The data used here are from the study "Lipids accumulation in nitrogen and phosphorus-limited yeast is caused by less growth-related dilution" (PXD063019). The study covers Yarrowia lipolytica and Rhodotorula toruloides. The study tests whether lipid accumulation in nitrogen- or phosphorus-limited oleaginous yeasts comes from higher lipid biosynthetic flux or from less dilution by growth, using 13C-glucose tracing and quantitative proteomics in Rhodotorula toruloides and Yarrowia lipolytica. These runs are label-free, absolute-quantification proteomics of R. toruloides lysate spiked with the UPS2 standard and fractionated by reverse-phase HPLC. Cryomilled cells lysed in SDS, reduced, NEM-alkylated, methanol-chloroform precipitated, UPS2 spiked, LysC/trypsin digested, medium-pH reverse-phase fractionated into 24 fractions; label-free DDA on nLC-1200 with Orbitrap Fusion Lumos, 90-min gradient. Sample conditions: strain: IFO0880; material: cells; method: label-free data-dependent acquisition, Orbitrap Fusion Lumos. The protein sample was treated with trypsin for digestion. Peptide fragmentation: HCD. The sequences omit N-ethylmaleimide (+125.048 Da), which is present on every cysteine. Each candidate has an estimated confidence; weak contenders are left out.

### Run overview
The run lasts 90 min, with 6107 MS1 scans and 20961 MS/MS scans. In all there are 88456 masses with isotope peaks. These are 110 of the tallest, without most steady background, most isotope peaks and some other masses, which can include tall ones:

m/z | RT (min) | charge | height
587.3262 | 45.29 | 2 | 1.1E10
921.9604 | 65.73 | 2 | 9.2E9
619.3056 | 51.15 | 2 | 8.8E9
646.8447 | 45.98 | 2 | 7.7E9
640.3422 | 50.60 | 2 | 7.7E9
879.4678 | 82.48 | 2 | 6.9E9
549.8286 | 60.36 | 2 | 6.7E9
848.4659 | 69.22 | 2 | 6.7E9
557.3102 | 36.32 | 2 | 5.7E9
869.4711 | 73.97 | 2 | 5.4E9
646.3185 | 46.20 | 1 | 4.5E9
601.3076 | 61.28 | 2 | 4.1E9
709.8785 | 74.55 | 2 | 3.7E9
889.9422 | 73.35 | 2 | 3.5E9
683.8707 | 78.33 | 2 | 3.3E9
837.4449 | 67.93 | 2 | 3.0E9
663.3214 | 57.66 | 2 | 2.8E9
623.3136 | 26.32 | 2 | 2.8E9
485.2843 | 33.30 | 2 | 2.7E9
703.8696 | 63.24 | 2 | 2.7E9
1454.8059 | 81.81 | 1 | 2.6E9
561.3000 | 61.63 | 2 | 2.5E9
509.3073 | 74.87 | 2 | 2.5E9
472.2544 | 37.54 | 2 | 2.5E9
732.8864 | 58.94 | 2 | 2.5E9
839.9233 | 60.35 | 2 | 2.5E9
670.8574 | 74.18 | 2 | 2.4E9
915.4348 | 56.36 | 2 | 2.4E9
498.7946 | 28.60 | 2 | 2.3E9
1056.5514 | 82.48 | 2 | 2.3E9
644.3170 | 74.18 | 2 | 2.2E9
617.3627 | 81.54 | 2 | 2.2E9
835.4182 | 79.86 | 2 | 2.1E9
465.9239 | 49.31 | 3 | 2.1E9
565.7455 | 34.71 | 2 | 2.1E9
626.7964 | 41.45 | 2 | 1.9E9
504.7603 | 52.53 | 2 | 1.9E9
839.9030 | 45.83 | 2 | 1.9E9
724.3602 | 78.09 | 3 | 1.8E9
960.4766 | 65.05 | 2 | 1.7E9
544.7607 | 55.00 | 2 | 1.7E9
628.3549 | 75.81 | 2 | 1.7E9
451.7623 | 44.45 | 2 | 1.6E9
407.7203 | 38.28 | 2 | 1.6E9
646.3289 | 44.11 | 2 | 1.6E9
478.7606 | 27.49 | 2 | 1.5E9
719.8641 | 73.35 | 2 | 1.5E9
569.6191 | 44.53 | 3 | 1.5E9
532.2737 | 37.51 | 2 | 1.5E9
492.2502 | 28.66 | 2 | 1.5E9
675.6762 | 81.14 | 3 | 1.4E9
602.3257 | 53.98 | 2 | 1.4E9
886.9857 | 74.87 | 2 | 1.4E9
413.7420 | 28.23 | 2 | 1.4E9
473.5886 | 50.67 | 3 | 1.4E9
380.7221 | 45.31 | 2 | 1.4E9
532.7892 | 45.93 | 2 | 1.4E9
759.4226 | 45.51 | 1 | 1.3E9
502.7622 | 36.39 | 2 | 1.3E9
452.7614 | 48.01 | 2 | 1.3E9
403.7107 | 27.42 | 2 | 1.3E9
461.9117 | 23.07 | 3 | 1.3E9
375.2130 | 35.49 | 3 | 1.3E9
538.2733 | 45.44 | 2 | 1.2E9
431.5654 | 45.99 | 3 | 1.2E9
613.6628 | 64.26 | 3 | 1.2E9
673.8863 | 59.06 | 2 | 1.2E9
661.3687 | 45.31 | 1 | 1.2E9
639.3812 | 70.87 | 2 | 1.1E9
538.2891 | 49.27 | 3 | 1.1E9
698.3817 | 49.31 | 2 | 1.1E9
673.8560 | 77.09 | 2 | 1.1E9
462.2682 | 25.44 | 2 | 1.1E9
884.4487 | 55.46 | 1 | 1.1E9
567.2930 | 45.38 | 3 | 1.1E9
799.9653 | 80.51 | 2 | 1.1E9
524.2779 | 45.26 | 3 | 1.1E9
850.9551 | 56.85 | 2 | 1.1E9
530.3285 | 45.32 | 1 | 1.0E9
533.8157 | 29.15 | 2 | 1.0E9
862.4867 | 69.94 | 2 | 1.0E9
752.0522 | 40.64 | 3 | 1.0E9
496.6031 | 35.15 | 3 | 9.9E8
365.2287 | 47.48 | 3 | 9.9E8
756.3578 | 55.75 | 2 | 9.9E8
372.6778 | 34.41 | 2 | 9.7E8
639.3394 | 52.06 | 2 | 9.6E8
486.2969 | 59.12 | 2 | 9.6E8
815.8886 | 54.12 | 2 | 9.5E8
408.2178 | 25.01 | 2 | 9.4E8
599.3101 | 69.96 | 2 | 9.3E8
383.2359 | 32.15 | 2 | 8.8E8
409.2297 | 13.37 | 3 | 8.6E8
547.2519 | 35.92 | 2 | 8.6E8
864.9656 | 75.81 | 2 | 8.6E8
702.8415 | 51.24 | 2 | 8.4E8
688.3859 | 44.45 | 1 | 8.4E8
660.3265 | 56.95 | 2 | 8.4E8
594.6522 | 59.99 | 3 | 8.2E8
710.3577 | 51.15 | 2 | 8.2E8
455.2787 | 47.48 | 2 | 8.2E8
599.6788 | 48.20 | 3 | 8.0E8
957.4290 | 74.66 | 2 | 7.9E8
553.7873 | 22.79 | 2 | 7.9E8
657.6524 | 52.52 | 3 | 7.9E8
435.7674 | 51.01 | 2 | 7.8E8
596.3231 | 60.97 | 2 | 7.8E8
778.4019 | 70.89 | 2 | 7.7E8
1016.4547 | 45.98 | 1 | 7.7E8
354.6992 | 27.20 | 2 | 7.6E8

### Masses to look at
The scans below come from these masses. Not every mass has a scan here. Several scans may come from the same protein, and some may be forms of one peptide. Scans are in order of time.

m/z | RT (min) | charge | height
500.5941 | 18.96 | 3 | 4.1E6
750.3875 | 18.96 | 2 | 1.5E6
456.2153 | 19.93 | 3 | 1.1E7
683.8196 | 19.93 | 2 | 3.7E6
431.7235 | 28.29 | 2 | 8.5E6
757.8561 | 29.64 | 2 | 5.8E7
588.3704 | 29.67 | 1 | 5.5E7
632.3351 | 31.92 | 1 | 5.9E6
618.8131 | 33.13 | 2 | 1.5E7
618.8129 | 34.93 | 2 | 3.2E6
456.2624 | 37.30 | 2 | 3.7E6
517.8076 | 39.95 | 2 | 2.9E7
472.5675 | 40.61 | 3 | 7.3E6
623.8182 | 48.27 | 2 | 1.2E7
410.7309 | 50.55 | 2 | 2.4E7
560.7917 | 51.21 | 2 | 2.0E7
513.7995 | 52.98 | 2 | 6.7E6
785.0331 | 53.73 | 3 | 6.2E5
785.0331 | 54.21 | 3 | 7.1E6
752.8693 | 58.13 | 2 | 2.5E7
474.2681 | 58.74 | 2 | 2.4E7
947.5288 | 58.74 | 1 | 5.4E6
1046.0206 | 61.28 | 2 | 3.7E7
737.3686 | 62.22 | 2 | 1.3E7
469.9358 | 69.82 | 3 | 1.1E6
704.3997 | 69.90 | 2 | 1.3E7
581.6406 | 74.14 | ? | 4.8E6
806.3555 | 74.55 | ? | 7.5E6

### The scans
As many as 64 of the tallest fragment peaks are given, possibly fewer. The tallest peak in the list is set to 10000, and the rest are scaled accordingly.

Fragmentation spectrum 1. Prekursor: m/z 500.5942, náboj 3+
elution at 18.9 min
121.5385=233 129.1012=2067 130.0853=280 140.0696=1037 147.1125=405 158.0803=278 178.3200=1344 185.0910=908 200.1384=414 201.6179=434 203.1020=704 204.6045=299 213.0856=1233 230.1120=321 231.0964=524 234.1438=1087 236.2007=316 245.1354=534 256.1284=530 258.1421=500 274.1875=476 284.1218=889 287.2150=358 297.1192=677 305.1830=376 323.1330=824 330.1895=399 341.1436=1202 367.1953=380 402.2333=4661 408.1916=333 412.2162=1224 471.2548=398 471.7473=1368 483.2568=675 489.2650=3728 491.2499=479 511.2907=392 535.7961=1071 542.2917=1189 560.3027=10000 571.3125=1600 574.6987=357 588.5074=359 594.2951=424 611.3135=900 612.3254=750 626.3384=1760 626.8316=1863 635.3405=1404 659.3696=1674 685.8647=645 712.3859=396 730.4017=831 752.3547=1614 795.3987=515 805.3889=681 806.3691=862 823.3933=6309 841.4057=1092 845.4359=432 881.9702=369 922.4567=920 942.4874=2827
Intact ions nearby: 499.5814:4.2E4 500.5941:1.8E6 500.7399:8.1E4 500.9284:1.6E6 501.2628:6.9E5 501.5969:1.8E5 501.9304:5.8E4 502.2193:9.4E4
Proposed peptide: ETQAKPDAVASPASK (confidence 99%)
Source protein: Uncharacterized protein (FGENESH: predicted gene_5.228, A0A0K3CE23)
Annotation: y6 = 560.3027, b8-18 = 823.3933, y4 = 402.2333, y5 = 489.2650, y10 = 942.4874, y1-18 = 129.1012, y13-17^2 = 626.8316, y13-18^2 = 626.3384, y7 = 659.3696, b7-18 = 752.3547, y12^2 = 571.3125, y13^2 = 635.3405, y10^2 = 471.7473, b2-18 = 213.0856, internal AKPD = 412.2162, b3-18 = 341.1436, y6-18 = 542.2917, b8 = 841.4057, y2 = 234.1438, y11^2 = 535.7961, b9-18 = 922.4567, internal SP = 185.0910, internal PDA = 284.1218, y8 = 730.4017, a2 = 203.1020, y14^2 = 685.8647, y5^2 = 245.1354, internal ASP = 256.1284, b2 = 231.0964, internal VAS = 258.1421, y4^2 = 201.6179, y9 = 845.4359, internal AK = 200.1384, y1 = 147.1125, y7^2 = 330.1895, y5-18 = 471.2548, y3 = 305.1830, internal TQ = 230.1120, y1-17 = 130.0853

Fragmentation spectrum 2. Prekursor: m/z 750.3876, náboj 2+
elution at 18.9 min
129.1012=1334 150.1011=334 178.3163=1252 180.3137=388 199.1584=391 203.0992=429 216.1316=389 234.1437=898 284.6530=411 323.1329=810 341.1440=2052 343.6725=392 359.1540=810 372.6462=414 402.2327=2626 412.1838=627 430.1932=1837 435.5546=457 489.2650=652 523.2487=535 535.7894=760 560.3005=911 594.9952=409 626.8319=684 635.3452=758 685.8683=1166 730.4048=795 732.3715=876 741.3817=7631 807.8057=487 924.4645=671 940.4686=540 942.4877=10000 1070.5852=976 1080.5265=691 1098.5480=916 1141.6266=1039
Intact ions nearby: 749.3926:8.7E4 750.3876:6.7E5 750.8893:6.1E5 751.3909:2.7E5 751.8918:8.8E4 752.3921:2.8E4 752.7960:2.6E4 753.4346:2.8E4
Same neutral mass as scan 1, in a different charge state and at about the same time. Recurring here: scan 1's y4, y5, y6, y8, y10, y11^2, y13^2 and y14^2.
Proposed peptide: ETQAKPDAVASPASK (confidence 99%)
Source protein: Uncharacterized protein (FGENESH: predicted gene_5.228, A0A0K3CE23)
Annotation: y10 = 942.4877, p-18^2 = 741.3817, y4 = 402.2327, b3-18 = 341.1440, b4 = 430.1932, y1-18 = 129.1012, y14^2 = 685.8683, y12 = 1141.6266, y11 = 1070.5852, b11 = 1098.5480, y6 = 560.3005, y2 = 234.1437, b3 = 359.1540, y8 = 730.4048, y11^2 = 535.7894, y13^2 = 635.3452, b11-18 = 1080.5265, y13-17^2 = 626.8319, y10-18 = 924.4645, y5 = 489.2650, b4-18 = 412.1838, b9 = 940.4686, a2 = 203.0992, y2-18 = 216.1316

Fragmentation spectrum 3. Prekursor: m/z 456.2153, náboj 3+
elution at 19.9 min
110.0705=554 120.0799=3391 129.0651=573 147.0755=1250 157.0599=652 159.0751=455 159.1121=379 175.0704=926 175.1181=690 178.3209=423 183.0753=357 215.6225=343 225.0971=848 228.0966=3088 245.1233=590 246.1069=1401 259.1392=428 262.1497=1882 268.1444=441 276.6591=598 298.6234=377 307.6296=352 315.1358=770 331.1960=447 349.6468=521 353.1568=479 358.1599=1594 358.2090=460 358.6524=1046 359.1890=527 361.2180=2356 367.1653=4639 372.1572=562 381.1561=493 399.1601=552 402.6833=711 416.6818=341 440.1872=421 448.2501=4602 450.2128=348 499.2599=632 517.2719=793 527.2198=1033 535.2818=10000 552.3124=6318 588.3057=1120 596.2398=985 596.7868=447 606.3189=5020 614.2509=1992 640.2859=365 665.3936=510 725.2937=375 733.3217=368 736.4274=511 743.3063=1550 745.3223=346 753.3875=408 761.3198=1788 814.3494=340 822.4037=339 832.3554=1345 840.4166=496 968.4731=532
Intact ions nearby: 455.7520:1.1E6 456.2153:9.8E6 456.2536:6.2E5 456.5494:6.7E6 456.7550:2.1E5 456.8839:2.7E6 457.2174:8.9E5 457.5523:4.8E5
Proposed peptide: SSSHQSFASSVSR (confidence 99%)
Source protein: FGENESH: predicted gene_2.1 protein (FGENESH: predicted gene_2.1, A0A0K3CCS8)
Annotation: y5 = 535.2818, y6 = 606.3189, y4 = 448.2501, F immonium = 120.0799, y3 = 361.2180, b6 = 614.2509, y2 = 262.1497, b7 = 761.3198, b7-18 = 743.3063, b8 = 832.3554, a2 = 147.0755, y6-18 = 588.3057, b5 = 527.2198, b6-18 = 596.2398, b2 = 175.0704, internal SH = 225.0971, y5-18 = 517.2719, y1 = 175.1181, b2-18 = 157.0599, y2-17 = 245.1233, b7-18^2 = 372.1572, H immonium = 110.0705, b4 = 399.1601, y9 = 968.4731, y8 = 840.4166, internal SHQ = 353.1568, internal AS = 159.0751, y11^2 = 596.7868, y5^2 = 268.1444, y5-18^2 = 259.1392, internal SSHQ = 440.1872, y7 = 753.3875, b6-18^2 = 298.6234, a7 = 733.3217, b6^2 = 307.6296, p-18^3 = 450.2128, y4-18^2 = 215.6225, b8^2 = 416.6818, b8-18 = 814.3494, y8-18 = 822.4037
Probably mixed in: SSALPPPNK/2 at m/z 455.75, with b3 = 246.1069, y3 = 358.2090, b4 = 359.1890, y5 = 552.3124, y6 = 665.3936, y7 = 736.4274

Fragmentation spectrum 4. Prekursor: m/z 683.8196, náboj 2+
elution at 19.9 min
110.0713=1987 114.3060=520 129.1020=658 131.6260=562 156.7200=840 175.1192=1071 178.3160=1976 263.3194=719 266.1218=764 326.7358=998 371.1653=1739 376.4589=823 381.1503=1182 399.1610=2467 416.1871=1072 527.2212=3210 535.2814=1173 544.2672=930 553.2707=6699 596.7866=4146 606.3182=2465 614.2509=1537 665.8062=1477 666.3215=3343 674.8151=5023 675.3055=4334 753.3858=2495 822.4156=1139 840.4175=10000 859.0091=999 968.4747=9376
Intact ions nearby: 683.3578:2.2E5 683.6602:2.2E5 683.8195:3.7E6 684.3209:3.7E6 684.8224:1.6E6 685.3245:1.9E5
Same neutral mass as scan 3, in a different charge state and at about the same time. Shared peaks include scan 3's b6, y1, y5, y6, y7, y8, y9 and y11^2.
Proposed peptide: SSSHQSFASSVSR (confidence 99%)
Source protein: FGENESH: predicted gene_2.1 protein (FGENESH: predicted gene_2.1, A0A0K3CCS8)
Annotation: y8 = 840.4175, y9 = 968.4747, y10^2 = 553.2707, p-18^2 = 674.8151, p-17^2 = 675.3055, y11^2 = 596.7866, b5 = 527.2212, y7 = 753.3858, b4 = 399.1610, y6 = 606.3182, H immonium = 110.0713, a4 = 371.1653, b6 = 614.2509, b4-18 = 381.1503, y5 = 535.2814, y1 = 175.1192, y10-18^2 = 544.2672, internal HQ = 266.1218

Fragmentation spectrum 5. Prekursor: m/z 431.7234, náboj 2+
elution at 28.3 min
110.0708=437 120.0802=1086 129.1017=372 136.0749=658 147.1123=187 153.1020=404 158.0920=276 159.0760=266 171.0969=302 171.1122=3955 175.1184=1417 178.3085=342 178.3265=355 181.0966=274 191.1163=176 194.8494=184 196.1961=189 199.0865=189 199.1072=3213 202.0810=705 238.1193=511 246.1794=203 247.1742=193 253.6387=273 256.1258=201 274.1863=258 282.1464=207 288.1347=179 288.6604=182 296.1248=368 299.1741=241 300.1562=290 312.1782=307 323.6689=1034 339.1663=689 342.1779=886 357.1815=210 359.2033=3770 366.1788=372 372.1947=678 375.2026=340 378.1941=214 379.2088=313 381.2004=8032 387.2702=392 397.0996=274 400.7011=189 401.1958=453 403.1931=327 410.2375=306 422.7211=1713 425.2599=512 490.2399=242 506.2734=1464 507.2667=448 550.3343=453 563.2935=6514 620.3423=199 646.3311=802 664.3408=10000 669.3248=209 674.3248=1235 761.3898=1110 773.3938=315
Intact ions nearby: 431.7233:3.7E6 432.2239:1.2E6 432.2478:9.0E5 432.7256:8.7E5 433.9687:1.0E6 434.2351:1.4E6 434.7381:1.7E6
Proposed peptide: TPTGFPSR (confidence 99%)
Source protein: FGENESH: predicted gene_2.1 protein (FGENESH: predicted gene_2.1, A0A0K3CCS8)
Annotation: y6 = 664.3408, y7^2 = 381.2004, y5 = 563.2935, a2 = 171.1122, y3 = 359.2033, b2 = 199.1072, p-18^2 = 422.7211, y4 = 506.2734, y1 = 175.1184, y7 = 761.3898, F immonium = 120.0802, y6-18^2 = 323.6689, y3-17 = 342.1779, y6-18 = 646.3311, b4-18 = 339.1663, y7-18^2 = 372.1947, b3 = 300.1562, y1-17 = 158.0920, b2-18 = 181.0966, y4^2 = 253.6387, internal TG = 159.0760, b4 = 357.1815, y5^2 = 282.1464

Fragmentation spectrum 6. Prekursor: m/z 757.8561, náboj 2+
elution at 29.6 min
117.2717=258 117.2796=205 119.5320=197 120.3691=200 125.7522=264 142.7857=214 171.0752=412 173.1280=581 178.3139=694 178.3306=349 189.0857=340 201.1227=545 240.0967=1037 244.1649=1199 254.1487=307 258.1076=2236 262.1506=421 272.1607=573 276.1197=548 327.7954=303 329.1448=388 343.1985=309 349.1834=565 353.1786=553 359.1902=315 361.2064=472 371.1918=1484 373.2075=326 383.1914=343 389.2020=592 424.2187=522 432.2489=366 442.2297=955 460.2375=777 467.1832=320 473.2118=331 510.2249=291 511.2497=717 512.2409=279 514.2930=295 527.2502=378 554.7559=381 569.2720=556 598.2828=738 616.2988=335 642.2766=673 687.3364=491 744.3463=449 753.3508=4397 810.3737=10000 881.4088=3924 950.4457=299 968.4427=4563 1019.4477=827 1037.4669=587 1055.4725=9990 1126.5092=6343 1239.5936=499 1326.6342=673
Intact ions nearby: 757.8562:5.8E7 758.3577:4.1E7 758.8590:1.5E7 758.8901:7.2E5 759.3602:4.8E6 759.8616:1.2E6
Proposed peptide: STSLASSAGPSGYSSR (confidence 99%)
Source protein: GTP cyclohydrolase II (FGENESH: predicted gene_2.563, A0A0K3C9F8)
Annotation: y8 = 810.3737, y11 = 1055.4725, y12 = 1126.5092, y10 = 968.4427, y7 = 753.3508, y9 = 881.4088, b3-18 = 258.1076, b4-18 = 371.1918, b5-18 = 442.2297, b5 = 460.2375, y14 = 1326.6342, b4 = 389.2020, y11-18 = 1037.4669, internal SL-28 = 173.1280, internal SLA = 272.1607, y3 = 349.1834, y5 = 569.2720, b3 = 276.1197, internal SL = 201.1227, y13 = 1239.5936, b8-18 = 687.3364, a4 = 361.2064, b9-18 = 744.3463, y2 = 262.1506, b2-18 = 171.0752, y12-18^2 = 554.7559, b2 = 189.0857, b7-18 = 616.2988, internal TSLA = 373.2075, internal SLAS = 359.1902, internal SLA-18 = 254.1487, y4 = 512.2409

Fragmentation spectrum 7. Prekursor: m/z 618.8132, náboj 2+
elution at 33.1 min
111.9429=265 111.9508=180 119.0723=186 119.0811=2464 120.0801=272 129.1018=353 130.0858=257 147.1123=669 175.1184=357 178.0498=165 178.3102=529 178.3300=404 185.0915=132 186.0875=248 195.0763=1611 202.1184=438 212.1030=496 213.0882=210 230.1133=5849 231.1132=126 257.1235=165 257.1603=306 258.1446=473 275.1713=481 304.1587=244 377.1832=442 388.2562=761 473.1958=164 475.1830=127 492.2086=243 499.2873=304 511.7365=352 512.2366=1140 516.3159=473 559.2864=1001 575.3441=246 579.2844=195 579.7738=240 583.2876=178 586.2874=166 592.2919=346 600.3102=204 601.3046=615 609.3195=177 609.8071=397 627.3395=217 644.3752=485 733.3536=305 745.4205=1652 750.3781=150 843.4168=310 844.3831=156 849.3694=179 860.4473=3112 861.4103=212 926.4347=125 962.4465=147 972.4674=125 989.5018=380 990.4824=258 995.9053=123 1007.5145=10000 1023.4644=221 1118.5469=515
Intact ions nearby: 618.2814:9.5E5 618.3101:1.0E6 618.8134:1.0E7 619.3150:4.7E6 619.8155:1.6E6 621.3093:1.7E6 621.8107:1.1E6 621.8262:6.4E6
Proposed peptide: TQFDTQQLQK (confidence 99%)
Source protein: serine--tRNA ligase (RHTO0S_05e07316g, A0A061B197)
Annotation: y8 = 1007.5145, b2 = 230.1133, y7 = 860.4473, y6 = 745.4205, y9-18^2 = 559.2864, y3 = 388.2562, y1 = 147.1123, y9-17 = 1118.5469, b2-18 = 212.1030, y5 = 644.3752, y2 = 275.1713, y2-17 = 258.1446, y4 = 516.3159, b3 = 377.1832, a2 = 202.1184, p-18^2 = 609.8071, y8-18 = 989.5018, y1-18 = 129.1018, y7-17 = 843.4168, y2-18 = 257.1603, y4-17 = 499.2873, F immonium = 120.0801, y8-17 = 990.4824, y1-17 = 130.0858, b4 = 492.2086, y5-17 = 627.3395, b2-17 = 213.0882, b7 = 849.3694, internal QQ = 257.1235, internal DTQQ = 473.1958, b8 = 962.4465, b4-17 = 475.1830

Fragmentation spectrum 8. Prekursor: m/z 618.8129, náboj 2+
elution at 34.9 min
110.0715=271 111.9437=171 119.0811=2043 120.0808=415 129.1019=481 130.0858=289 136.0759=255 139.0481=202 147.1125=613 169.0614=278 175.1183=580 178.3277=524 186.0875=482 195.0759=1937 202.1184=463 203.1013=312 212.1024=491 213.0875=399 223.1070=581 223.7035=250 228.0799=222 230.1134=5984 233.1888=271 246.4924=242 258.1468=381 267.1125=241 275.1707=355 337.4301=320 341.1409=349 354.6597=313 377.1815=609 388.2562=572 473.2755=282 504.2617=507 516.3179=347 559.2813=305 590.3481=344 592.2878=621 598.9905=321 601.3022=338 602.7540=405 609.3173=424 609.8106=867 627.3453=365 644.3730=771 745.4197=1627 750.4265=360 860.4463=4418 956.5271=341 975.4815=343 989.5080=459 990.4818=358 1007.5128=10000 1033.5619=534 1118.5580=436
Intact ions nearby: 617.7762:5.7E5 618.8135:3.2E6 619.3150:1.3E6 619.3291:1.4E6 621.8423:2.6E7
Same precursor as scan 7, but 2 min later. Shared peaks include scan 7's y1, y2, y3, y4, y5, y6, y7 and y8.
Proposed peptide: TQFDTQQLQK (confidence 99%)
Source protein: serine--tRNA ligase (RHTO0S_05e07316g, A0A061B197)
Annotation: y8 = 1007.5128, b2 = 230.1134, y7 = 860.4463, y6 = 745.4197, p-18^2 = 609.8106, y5 = 644.3730, y1 = 147.1125, b3 = 377.1815, y3 = 388.2562, y8^2 = 504.2617, b2-18 = 212.1024, y1-18 = 129.1019, a2 = 202.1184, y8-18 = 989.5080, F immonium = 120.0808, b2-17 = 213.0875, y2-17 = 258.1468, y5-17 = 627.3453, y8-17 = 990.4818, y2 = 275.1707, y4 = 516.3179, y9-18^2 = 559.2813, y1-17 = 130.0858

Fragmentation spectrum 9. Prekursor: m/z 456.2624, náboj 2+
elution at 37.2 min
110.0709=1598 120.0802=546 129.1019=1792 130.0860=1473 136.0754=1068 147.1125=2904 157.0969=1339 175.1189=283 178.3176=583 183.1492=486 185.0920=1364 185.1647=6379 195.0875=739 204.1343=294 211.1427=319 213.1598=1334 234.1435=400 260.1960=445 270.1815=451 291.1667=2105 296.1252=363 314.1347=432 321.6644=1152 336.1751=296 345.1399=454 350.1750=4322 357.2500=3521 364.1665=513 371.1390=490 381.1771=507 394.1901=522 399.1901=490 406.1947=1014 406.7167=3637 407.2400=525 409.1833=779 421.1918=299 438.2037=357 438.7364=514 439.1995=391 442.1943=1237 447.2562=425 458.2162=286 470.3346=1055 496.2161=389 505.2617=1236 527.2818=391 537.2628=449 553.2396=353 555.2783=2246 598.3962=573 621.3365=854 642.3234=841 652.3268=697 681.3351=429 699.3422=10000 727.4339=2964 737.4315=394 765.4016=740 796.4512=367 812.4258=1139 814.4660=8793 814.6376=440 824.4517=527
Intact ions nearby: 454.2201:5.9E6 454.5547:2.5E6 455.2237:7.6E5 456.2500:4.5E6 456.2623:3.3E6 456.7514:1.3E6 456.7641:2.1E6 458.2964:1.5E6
Proposed peptide: PSEQLPIK (confidence 99%)
Source protein: serine--tRNA ligase (RHTO0S_05e07316g, A0A061B197)
Annotation: y7 = 814.4660, y3 = 357.2500, y6 = 727.4339, y1 = 147.1125, b5 = 555.2783, y1-18 = 129.1019, y1-17 = 130.0860, b2 = 185.0920, a2 = 157.0969, b4 = 442.1943, y4 = 470.3346, b6 = 652.3268, y5 = 598.3962, internal SEQ = 345.1399, b5-18 = 537.2628, y2 = 260.1960, b3 = 314.1347, p-18^2 = 447.2562, a5 = 527.2818, y7-18 = 796.4512, b3-18 = 296.1252

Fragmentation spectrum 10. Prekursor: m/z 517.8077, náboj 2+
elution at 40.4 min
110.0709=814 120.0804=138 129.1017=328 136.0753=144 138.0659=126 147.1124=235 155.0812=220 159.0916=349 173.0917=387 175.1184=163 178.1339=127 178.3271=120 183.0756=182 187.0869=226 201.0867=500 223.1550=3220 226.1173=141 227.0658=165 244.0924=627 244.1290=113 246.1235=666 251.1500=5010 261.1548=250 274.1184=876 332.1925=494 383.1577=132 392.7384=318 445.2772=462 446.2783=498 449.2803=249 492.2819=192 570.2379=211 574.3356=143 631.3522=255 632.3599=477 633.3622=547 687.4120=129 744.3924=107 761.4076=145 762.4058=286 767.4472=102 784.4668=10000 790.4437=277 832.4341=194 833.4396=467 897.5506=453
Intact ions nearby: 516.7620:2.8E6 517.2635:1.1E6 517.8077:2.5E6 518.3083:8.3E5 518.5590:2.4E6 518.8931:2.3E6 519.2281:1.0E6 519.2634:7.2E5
Proposed peptide: HLPLQSIAR (confidence 99%)
Source protein: Large ribosomal subunit protein uL11m (AAT19DRAFT_10161, A0A2T0A002)
Annotation: y7 = 784.4668, b2 = 251.1500, a2 = 223.1550, H immonium = 110.0709, y4 = 446.2783, y8 = 897.5506, y7^2 = 392.7384, y8^2 = 449.2803, y1 = 175.1184, y5 = 574.3356, y6 = 687.4120, y7-17 = 767.4472

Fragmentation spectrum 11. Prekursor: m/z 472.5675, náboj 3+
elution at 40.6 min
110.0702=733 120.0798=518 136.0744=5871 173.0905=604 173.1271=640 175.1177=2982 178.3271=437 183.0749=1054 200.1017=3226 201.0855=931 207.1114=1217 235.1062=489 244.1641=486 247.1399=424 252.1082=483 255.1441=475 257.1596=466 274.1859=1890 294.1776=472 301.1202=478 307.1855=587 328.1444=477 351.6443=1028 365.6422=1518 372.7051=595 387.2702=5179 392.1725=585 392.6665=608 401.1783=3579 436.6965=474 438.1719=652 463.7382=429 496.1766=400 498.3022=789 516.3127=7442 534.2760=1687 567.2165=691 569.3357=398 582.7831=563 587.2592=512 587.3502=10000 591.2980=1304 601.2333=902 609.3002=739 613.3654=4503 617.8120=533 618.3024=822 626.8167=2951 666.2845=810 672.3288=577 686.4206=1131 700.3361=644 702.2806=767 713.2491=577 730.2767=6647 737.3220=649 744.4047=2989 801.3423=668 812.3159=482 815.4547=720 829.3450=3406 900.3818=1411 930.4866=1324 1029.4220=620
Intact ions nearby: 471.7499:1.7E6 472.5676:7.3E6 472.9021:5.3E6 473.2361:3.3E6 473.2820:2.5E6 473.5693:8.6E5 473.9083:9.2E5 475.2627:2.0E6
Proposed peptide: YANHDEVAELVR (confidence 99%)
Source protein: Rhodanese domain-containing protein (FGENESH: predicted gene_15.55, A0A0K3CPK8)
Annotation: y5 = 587.3502, y4 = 516.3127, b6 = 730.2767, Y immonium = 136.0744, y3 = 387.2702, b7 = 829.3450, y1 = 175.1177, y11^2 = 626.8167, y2 = 274.1859, y9^2 = 534.2760, b6^2 = 365.6422, b8 = 900.3818, y8 = 930.4866, y10^2 = 591.2980, a2 = 207.1114, y6 = 686.4206, internal AE-18 = 183.0749, internal AE = 201.0855, b5 = 601.2333, y11-17^2 = 618.3024, y4-18 = 498.3022, a6 = 702.2806, H immonium = 110.0702, y7 = 815.4547, internal ANHD = 438.1719, b9 = 1029.4220, internal AE-28 = 173.0905, b6-17 = 713.2491, y10-17^2 = 582.7831, y11-18^2 = 617.8120, b2 = 235.1062, internal NH = 252.1082, b7-17 = 812.3159, b5^2 = 301.1202, y5^2 = 294.1776, y2-17 = 257.1596, internal NHDE = 496.1766, y5-18 = 569.3357

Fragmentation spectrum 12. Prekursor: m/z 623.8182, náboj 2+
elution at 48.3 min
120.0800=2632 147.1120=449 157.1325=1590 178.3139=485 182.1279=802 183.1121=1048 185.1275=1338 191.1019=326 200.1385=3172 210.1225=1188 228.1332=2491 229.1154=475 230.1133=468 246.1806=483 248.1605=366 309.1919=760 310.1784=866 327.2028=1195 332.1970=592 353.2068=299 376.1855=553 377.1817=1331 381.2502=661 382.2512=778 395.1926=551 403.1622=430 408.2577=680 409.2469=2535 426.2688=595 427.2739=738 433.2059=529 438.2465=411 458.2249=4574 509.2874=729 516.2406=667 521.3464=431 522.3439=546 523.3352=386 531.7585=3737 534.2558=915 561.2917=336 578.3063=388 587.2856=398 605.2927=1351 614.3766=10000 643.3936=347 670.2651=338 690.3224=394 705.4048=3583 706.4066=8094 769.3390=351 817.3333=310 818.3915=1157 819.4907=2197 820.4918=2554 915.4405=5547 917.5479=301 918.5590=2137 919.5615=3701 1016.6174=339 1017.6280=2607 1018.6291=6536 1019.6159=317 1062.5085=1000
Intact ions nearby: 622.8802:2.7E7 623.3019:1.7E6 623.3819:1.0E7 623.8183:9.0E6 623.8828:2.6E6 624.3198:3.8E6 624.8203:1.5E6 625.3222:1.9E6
Proposed peptide: AIFPGAEEGEVK (confidence 99%)
Source protein: Lysophospholipase (FGENESH: predicted gene_3.67, A0A0K3CB40)
Annotation: y9 = 915.4405, y9^2 = 458.2249, y10^2 = 531.7585, F immonium = 120.0800, a2 = 157.1325, b2 = 185.1275, y8 = 818.3915, y10 = 1062.5085, b3 = 332.1970, y2 = 246.1806, y1 = 147.1120, y6 = 690.3224, y5 = 561.2917
Probably mixed in: QVVVIPVAGPHK/2 at m/z 622.38, with b2 = 228.1332, b3 = 327.2028, b4 = 426.2688, y4 = 438.2465, y7 = 705.4048, y10 = 1016.6174

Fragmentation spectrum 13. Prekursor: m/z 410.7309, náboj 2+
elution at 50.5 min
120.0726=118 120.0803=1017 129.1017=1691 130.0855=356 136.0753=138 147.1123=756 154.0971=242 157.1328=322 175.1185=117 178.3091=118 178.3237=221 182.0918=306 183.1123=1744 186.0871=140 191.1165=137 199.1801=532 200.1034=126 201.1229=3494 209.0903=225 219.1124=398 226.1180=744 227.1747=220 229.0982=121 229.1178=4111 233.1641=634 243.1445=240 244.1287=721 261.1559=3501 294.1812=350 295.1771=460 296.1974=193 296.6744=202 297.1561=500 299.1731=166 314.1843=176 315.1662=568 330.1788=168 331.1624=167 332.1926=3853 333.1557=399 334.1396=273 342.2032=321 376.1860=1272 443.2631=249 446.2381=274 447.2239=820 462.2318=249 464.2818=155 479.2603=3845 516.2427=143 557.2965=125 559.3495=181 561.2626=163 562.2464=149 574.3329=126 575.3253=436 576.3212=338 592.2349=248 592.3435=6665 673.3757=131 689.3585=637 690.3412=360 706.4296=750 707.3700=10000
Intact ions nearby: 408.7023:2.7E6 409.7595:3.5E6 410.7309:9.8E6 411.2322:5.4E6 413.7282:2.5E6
Proposed peptide: IDLFANK (confidence 99%)
Source protein: RHTO0S18e00144g1_1 (RHTO0S_18e00144g, A0A061BEN4)
Annotation: y6 = 707.3700, y5 = 592.3435, b2 = 229.1178, y3 = 332.1926, y4 = 479.2603, y2 = 261.1559, a2 = 201.1229, y1-18 = 129.1017, internal DLF = 376.1860, F immonium = 120.0803, internal DLFA = 447.2239, y1 = 147.1123, y2-17 = 244.1287, y6-18 = 689.3585, y3-17 = 315.1662, internal FAN = 333.1557, internal FA = 219.1124, y6-17 = 690.3412, y1-17 = 130.0855, b3 = 342.2032, internal LFAN = 446.2381, y4-17 = 462.2318, y2-18 = 243.1445, y5^2 = 296.6744, y3-18 = 314.1843, internal AN = 186.0871, internal FA-28 = 191.1165

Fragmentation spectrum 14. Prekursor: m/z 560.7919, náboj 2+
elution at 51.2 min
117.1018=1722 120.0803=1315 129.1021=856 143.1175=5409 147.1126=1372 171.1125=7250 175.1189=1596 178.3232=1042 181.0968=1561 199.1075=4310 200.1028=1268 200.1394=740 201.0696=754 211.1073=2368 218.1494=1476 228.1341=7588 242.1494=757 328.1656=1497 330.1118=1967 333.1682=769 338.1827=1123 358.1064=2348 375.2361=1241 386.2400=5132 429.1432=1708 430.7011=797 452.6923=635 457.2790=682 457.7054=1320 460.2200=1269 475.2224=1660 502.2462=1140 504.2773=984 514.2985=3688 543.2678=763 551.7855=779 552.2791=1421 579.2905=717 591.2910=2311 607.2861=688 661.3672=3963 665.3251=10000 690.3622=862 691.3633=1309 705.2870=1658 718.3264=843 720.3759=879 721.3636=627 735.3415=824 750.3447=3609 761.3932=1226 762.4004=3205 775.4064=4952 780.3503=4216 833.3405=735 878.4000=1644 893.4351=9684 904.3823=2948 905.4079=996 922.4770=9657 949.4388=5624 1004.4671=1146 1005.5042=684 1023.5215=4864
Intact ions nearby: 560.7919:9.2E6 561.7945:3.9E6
Proposed peptide: PTFNFGAPAAK (confidence 99%)
Source protein: Uncharacterized protein (FGENESH: predicted gene_5.228, A0A0K3CE23)
Annotation: y9 = 922.4770, a2 = 171.1125, y4 = 386.2400, y8 = 775.4064, y10 = 1023.5215, b2 = 199.1075, y7 = 661.3672, y6 = 514.2985, b2-18 = 181.0968, b3-18 = 328.1656, y2 = 218.1494, p-17^2 = 552.2791, y1 = 147.1126, F immonium = 120.0803, b4 = 460.2200, y1-18 = 129.1021, b7-17 = 718.3264, b7 = 735.3415, p-18^2 = 551.7855, y2-18 = 200.1394, a5 = 579.2905, b5 = 607.2861, y10-18 = 1005.5042, y5 = 457.2790

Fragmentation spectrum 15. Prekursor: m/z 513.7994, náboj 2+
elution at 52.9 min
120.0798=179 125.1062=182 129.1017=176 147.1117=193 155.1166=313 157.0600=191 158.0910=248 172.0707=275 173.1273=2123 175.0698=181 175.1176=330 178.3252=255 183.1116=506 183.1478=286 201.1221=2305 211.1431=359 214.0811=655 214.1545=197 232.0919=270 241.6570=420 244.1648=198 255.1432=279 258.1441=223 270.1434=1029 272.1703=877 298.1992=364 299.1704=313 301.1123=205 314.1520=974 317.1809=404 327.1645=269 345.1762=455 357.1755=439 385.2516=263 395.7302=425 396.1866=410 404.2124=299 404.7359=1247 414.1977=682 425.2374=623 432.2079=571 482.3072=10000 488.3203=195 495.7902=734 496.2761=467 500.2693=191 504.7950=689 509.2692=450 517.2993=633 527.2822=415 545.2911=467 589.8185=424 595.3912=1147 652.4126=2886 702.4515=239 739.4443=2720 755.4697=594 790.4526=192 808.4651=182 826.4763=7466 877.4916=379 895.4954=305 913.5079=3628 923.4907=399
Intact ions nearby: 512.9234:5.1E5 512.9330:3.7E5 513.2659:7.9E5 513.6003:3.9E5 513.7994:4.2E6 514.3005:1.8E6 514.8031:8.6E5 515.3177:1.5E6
Proposed peptide: LSSSGLPLPR (confidence 99%)
Source protein: Uncharacterized protein (FGENESH: predicted gene_5.228, A0A0K3CE23)
Annotation: y4 = 482.3072, y8 = 826.4763, y9 = 913.5079, y6 = 652.4126, y7 = 739.4443, b2 = 201.1221, a2 = 173.1273, y8-18^2 = 404.7359, y5 = 595.3912, b3-18 = 270.1434, y2 = 272.1703, p-18^2 = 504.7950, b5-18 = 414.1977, internal SSG-18 = 214.0811, a6 = 517.2993, b5 = 432.2079, b2-18 = 183.1116, b6 = 545.2911, internal SSGL = 345.1762, b4-18 = 357.1755, b6-18 = 527.2822, y5^2 = 298.1992, internal LP = 211.1431, y1 = 175.1176, y9-18 = 895.4954, a5 = 404.2124, internal LP-28 = 183.1478, y2-17 = 255.1432, internal SSG = 232.0919, y3 = 385.2516, y1-17 = 158.0910, internal SGL = 258.1441, internal SS-18 = 157.0600, y8-18 = 808.4651, internal SS = 175.0698

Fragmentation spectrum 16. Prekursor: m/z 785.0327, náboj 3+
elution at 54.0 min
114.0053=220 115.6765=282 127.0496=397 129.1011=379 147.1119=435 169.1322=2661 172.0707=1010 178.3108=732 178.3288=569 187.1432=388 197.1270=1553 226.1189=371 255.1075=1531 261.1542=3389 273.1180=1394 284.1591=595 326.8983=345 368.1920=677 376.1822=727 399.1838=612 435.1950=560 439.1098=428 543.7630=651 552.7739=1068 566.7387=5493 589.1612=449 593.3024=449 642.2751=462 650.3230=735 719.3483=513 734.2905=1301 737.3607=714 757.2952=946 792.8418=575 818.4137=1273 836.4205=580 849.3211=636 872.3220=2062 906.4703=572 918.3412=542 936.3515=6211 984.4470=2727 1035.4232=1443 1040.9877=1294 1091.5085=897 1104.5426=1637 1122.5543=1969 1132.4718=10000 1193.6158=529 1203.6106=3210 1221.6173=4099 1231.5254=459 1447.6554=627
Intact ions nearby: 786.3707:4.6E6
Proposed peptide: GNTIGNIVHESVPVSDNEDN(+0.98)NK (confidence 90%) or GNTIGNIVHESVPVSDNEDNN(+0.98)K (confidence 5%)
Same sequence; the site is what is uncertain.
Source protein: serine--tRNA ligase (RHTO0S_05e07316g, A0A061B197)
Annotation (first sequence): y10 = 1132.4718, y8 = 936.3515, y10^2 = 566.7387, b12 = 1221.6173, y2 = 261.1542, b12-18 = 1203.6106, y18^2 = 984.4470, internal VP-28 = 169.1322, b11 = 1122.5543, b11-18 = 1104.5426, internal VP = 197.1270, b3-18 = 255.1075, y9 = 1035.4232, b3 = 273.1180, y6 = 734.2905, y19^2 = 1040.9877, b11-18^2 = 552.7739, b2 = 172.0707, y20^2 = 1091.5085, y3 = 376.1822, b4-18 = 368.1920, y7 = 849.3211, internal PVSD = 399.1838, internal SVP = 284.1591, y14^2 = 792.8418, b9 = 906.4703, y8-18 = 918.3412, a12 = 1193.6158, y11 = 1231.5254, y1 = 147.1119, y1-18 = 129.1011

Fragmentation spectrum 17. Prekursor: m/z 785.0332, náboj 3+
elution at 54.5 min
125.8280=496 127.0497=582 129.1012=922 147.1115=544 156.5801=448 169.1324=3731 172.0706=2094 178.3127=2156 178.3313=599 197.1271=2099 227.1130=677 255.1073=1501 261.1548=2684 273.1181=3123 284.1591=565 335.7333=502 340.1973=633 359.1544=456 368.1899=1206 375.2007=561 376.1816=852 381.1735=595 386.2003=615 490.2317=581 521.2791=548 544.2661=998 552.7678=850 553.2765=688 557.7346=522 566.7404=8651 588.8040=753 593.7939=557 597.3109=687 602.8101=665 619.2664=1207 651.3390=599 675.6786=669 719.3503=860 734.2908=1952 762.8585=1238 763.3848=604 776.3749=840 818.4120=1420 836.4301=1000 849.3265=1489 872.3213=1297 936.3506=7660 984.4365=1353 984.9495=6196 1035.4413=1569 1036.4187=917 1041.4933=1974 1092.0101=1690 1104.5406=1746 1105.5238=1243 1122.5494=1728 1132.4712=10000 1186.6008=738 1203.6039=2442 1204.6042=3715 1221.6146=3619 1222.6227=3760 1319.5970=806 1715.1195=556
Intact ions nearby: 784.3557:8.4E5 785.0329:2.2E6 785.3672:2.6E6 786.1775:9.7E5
The same precursor as scan 16 and at about the same time. A modification may sit on another residue here, which would move the fragments between the two sites. The peaks in common include scan 16's y1, y2, y6, y7, y8, y10, y10^2 and y18^2.
Proposed peptide: GNTIGNIVHESVPVSDN(+0.98)EDNNK (confidence 85%) or GNTIGNIVHESVPVSDNEDN(+0.98)NK (confidence 10%)
Same sequence; the site is what is uncertain.
Source protein: serine--tRNA ligase (RHTO0S_05e07316g, A0A061B197)
Annotation (first sequence): y10 = 1132.4712, y10^2 = 566.7404, y8 = 936.3506, b12 M+1 = 1222.6227, internal VP-28 = 169.1324, b12-17 = 1204.6042, b12 = 1221.6146, b3 = 273.1181, y2 = 261.1548, b12-18 = 1203.6039, internal VP = 197.1271, b2 = 172.0706, y6 = 734.2908, b11-18 = 1104.5406, b11 = 1122.5494, b3-18 = 255.1073, y7 = 849.3265, y18^2 = 984.4365, b11-17 = 1105.5238, y5 = 619.2664, b4-18 = 368.1899, y1-18 = 129.1012, b11-18^2 = 552.7678, b4 = 386.2003, y4 = 490.2317, internal SVP = 284.1591, y3 = 375.2007, y1 = 147.1115, y10-18^2 = 557.7346

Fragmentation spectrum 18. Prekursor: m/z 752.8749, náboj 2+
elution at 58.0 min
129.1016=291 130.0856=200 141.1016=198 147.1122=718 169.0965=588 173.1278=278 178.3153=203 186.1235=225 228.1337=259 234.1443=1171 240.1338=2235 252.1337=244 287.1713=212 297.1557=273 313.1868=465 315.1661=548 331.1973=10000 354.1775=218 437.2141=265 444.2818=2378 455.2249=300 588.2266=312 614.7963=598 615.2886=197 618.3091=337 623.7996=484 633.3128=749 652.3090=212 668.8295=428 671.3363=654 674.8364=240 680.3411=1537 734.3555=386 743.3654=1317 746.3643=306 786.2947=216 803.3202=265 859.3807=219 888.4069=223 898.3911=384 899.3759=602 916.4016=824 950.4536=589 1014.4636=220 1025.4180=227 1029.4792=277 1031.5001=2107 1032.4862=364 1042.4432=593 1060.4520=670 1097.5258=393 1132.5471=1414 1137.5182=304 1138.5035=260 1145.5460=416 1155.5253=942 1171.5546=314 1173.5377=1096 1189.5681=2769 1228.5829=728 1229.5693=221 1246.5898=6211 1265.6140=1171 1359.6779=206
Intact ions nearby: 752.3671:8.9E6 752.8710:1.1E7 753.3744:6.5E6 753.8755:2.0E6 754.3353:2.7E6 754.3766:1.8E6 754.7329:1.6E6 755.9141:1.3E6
Proposed peptide: PAAPAFGFGAPTDASK (confidence 99%)
Source protein: Uncharacterized protein (FGENESH: predicted gene_5.228, A0A0K3CE23)
Annotation: b3 = 240.1338, y2 = 234.1443, y13 = 1265.6140, y13^2 = 633.3128, y1 = 147.1122, y7-18 = 671.3363, y10 = 950.4536, b2 = 169.0965, y14^2 = 668.8295, y11 = 1097.5258, y6 = 618.3091, y8 = 746.3643, y1-18 = 129.1016, y3-18 = 287.1713, y1-17 = 130.0856, a2 = 141.1016

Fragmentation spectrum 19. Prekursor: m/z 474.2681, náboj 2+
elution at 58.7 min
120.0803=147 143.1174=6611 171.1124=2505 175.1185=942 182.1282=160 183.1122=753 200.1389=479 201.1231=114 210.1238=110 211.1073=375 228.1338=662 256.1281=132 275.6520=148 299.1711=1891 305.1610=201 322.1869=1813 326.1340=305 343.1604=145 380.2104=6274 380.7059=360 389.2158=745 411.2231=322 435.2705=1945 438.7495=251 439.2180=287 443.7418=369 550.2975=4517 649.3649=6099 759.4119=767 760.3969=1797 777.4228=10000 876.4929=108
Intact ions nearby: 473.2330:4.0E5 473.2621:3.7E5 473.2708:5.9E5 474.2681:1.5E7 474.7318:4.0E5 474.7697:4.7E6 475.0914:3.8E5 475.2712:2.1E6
Proposed peptide: AVQVDLFR (confidence 99%)
Source protein: RNA binding protein (AAT19DRAFT_12557, A0A2T0AGK1)
Annotation: y6 = 777.4228, a2 = 143.1174, y6-18^2 = 380.2104, y5 = 649.3649, y4 = 550.2975, b2 = 171.1124, y3 = 435.2705, b3 = 299.1711, y2 = 322.1869, y6-17 = 760.3969, y1 = 175.1185, y6-18 = 759.4119, y6^2 = 389.2158, internal VQ = 228.1338, internal VQ-28 = 200.1389, y6-17^2 = 380.7059, y7^2 = 438.7495, y2-17 = 305.1610, y4^2 = 275.6520, F immonium = 120.0803, internal QVD = 343.1604, y7 = 876.4929

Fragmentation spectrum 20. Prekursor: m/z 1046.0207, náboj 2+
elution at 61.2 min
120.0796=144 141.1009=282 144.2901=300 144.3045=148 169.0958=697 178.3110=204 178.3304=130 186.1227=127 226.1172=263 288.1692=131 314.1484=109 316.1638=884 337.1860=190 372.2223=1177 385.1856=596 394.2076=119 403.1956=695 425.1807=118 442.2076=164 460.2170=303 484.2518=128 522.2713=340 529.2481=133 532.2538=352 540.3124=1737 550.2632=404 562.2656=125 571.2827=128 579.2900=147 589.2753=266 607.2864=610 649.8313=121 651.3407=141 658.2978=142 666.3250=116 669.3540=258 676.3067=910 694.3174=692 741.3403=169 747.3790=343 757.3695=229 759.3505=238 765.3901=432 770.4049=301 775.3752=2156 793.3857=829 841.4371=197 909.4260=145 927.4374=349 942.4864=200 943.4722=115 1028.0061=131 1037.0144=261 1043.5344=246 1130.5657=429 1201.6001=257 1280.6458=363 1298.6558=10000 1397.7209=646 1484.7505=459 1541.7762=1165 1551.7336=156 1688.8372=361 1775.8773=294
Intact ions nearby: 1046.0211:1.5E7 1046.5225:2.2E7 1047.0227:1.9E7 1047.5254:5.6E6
Proposed peptide: PAFSFGSVPASTTATEPAPQK (confidence 99%)
Source protein: Uncharacterized protein (FGENESH: predicted gene_5.228, A0A0K3CE23)
Annotation: y13 = 1298.6558, b8-18 = 775.3752, y5 = 540.3124, y3 = 372.2223, y16 = 1541.7762, b7-18 = 676.3067, b3 = 316.1638, b8 = 793.3857, b2 = 169.0958, b4 = 403.1956, b7 = 694.3174, y14 = 1397.7209, b6 = 607.2864, b4-18 = 385.1856, y15 = 1484.7505, a8 = 765.3901, y11 = 1130.5657, b5 = 550.2632, y13-18 = 1280.6458, y17 = 1688.8372, b5-18 = 532.2538, y10^2 = 522.2713, y7 = 770.4049, y18 = 1775.8773, a2 = 141.1009, b6-18 = 589.2753, internal PQ = 226.1172, p-18^2 = 1037.0144, y6 = 669.3540, y12 = 1201.6001, y10 = 1043.5344, y9 = 942.4864, y8 = 841.4371, b16 = 1551.7336, a6 = 579.2900, F immonium = 120.0796, y6-18 = 651.3407, a3 = 288.1692, y13^2 = 649.8313, internal PAPQ = 394.2076, a7 = 666.3250, b10-18 = 943.4722

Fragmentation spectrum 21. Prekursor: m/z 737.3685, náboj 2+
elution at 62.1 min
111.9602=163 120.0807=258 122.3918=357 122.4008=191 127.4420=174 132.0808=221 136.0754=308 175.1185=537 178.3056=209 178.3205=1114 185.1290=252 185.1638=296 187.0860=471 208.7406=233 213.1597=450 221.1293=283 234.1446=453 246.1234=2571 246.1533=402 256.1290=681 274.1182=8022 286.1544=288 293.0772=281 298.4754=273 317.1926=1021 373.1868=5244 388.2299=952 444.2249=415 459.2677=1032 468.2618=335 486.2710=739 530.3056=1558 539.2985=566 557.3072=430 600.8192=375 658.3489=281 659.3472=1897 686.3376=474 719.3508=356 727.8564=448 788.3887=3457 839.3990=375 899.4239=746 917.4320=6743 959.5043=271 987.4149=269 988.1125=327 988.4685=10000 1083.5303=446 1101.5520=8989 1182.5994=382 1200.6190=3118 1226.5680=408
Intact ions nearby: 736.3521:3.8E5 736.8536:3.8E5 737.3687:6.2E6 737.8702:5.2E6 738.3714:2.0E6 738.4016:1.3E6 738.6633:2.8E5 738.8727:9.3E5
Proposed peptide: SWVLAEEEAAAAAR (confidence 99%)
Source protein: GTP cyclohydrolase II (FGENESH: predicted gene_2.563, A0A0K3C9F8)
Annotation: y10 = 988.4685, y11 = 1101.5520, b2 = 274.1182, y9 = 917.4320, b3 = 373.1868, y8 = 788.3887, y12 = 1200.6190, a2 = 246.1234, y7 = 659.3472, y6 = 530.3056, y5 = 459.2677, y3 = 317.1926, y4 = 388.2299, y9-18 = 899.4239, b4 = 486.2710, b5-18 = 539.2985, y1 = 175.1185, internal VL = 213.1597, b5 = 557.3072, y2 = 246.1533, y12-18 = 1182.5994, y12^2 = 600.8192, b4-18 = 468.2618, internal VL-28 = 185.1638, internal WV = 286.1544, internal LA = 185.1290

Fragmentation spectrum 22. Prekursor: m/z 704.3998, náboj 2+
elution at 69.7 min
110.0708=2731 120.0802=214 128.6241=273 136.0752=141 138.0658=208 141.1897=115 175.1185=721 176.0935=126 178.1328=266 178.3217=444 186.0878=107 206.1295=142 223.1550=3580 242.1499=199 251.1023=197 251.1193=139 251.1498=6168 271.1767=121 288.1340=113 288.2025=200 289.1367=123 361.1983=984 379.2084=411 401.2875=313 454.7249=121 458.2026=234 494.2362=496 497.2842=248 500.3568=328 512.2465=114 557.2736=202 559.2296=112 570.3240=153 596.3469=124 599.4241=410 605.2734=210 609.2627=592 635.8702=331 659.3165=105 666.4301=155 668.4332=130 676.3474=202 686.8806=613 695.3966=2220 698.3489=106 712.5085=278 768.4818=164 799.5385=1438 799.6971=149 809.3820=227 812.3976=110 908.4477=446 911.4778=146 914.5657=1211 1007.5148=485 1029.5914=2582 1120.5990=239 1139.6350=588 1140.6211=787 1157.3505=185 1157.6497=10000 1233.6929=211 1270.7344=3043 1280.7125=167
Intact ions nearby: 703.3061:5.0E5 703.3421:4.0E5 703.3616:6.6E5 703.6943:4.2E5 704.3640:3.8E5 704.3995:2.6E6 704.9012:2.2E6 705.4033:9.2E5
Proposed peptide: HLQDDSLVVLLR (confidence 99%)
Source protein: GTP cyclohydrolase II (FGENESH: predicted gene_2.563, A0A0K3C9F8)
Annotation: y10 = 1157.6497, b2 = 251.1498, a2 = 223.1550, y11 = 1270.7344, H immonium = 110.0708, y9 = 1029.5914, p-18^2 = 695.3966, y7 = 799.5385, y8 = 914.5657, b3-18 = 361.1983, y10-17 = 1140.6211, y1 = 175.1185, b5 = 609.2627, y10-18 = 1139.6350, b4 = 494.2362, b9 = 1007.5148, b8 = 908.4477, b3 = 379.2084, y5 = 599.4241, y11^2 = 635.8702, y4 = 500.3568, y3 = 401.2875, y6 = 712.5085, b10 = 1120.5990, b7 = 809.3820, b11 = 1233.6929, y2 = 288.2025, internal LQ = 242.1499, y10-18^2 = 570.3240, b8^2 = 454.7249, y2-17 = 271.1767

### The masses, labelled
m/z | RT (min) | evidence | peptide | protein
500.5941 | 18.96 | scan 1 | ETQAKPDAVASPASK | Uncharacterized protein (A0A0K3CE23)
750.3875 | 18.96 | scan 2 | ETQAKPDAVASPASK | Uncharacterized protein (A0A0K3CE23)
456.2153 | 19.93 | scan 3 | SSSHQSFASSVSR | FGENESH: predicted gene_2.1 protein (A0A0K3CCS8)
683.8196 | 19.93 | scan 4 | SSSHQSFASSVSR | FGENESH: predicted gene_2.1 protein (A0A0K3CCS8)
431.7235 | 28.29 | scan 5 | TPTGFPSR | FGENESH: predicted gene_2.1 protein (A0A0K3CCS8)
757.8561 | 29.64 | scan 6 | STSLASSAGPSGYSSR | GTP cyclohydrolase II (A0A0K3C9F8)
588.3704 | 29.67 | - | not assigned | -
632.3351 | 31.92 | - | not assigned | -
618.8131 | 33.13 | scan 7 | TQFDTQQLQK | serine--tRNA ligase (A0A061B197)
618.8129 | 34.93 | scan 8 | TQFDTQQLQK | serine--tRNA ligase (A0A061B197)
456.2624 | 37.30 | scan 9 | PSEQLPIK | serine--tRNA ligase (A0A061B197)
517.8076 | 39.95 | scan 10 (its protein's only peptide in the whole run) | HLPLQSIAR | Large ribosomal subunit protein uL11m (A0A2T0A002) (rests on one peptide)
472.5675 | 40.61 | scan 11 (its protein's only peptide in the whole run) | YANHDEVAELVR | Rhodanese domain-containing protein (A0A0K3CPK8) (rests on one peptide)
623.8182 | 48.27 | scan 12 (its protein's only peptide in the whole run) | AIFPGAEEGEVK | Lysophospholipase (A0A0K3CB40) (rests on one peptide)
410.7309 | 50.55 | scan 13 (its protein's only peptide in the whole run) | IDLFANK | RHTO0S18e00144g1_1 (A0A061BEN4) (rests on one peptide)
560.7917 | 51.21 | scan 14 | PTFNFGAPAAK | Uncharacterized protein (A0A0K3CE23)
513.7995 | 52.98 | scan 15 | LSSSGLPLPR | Uncharacterized protein (A0A0K3CE23)
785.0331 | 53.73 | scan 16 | GNTIGNIVHESVPVSDNEDN(+0.98)NK (site uncertain) | serine--tRNA ligase (A0A061B197)
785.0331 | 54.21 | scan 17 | GNTIGNIVHESVPVSDN(+0.98)EDNNK (site uncertain) | serine--tRNA ligase (A0A061B197)
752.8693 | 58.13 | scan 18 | PAAPAFGFGAPTDASK | Uncharacterized protein (A0A0K3CE23)
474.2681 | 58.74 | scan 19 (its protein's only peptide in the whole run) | AVQVDLFR | RNA binding protein (A0A2T0AGK1) (rests on one peptide)
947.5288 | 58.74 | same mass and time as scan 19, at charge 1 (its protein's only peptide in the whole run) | AVQVDLFR | RNA binding protein (A0A2T0AGK1) (rests on one peptide)
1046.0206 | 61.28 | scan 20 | PAFSFGSVPASTTATEPAPQK | Uncharacterized protein (A0A0K3CE23)
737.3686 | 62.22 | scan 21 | SWVLAEEEAAAAAR | GTP cyclohydrolase II (A0A0K3C9F8)
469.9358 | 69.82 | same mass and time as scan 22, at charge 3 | HLQDDSLVVLLR | GTP cyclohydrolase II (A0A0K3C9F8)
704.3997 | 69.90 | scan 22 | HLQDDSLVVLLR | GTP cyclohydrolase II (A0A0K3C9F8)
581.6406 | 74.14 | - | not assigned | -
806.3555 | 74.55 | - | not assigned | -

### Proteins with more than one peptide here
- Scans 1, 2, 14, 15, 18 and 20: 5 peptides of Uncharacterized protein (FGENESH: predicted gene_5.228, A0A0K3CE23). These scans cover residues 168-177, 782-817, 865-875 and 1022-1037 of its 1247 residues.
- Scans 3, 4 and 5: 2 peptides of FGENESH: predicted gene_2.1 protein (FGENESH: predicted gene_2.1, A0A0K3CCS8). These scans cover residues 134-141 and 418-430 of its 1085 residues.
- Scans 6, 21 and 22: 3 peptides of GTP cyclohydrolase II (FGENESH: predicted gene_2.563, A0A0K3C9F8). These scans cover residues 207-218, 541-554 and 595-610 of its 720 residues.
- Scans 7, 8, 9, 16 and 17: 3 peptides of serine--tRNA ligase (RHTO0S_05e07316g, A0A061B197). These scans cover residues 46-55, 116-137 and 280-287 of its 477 residues.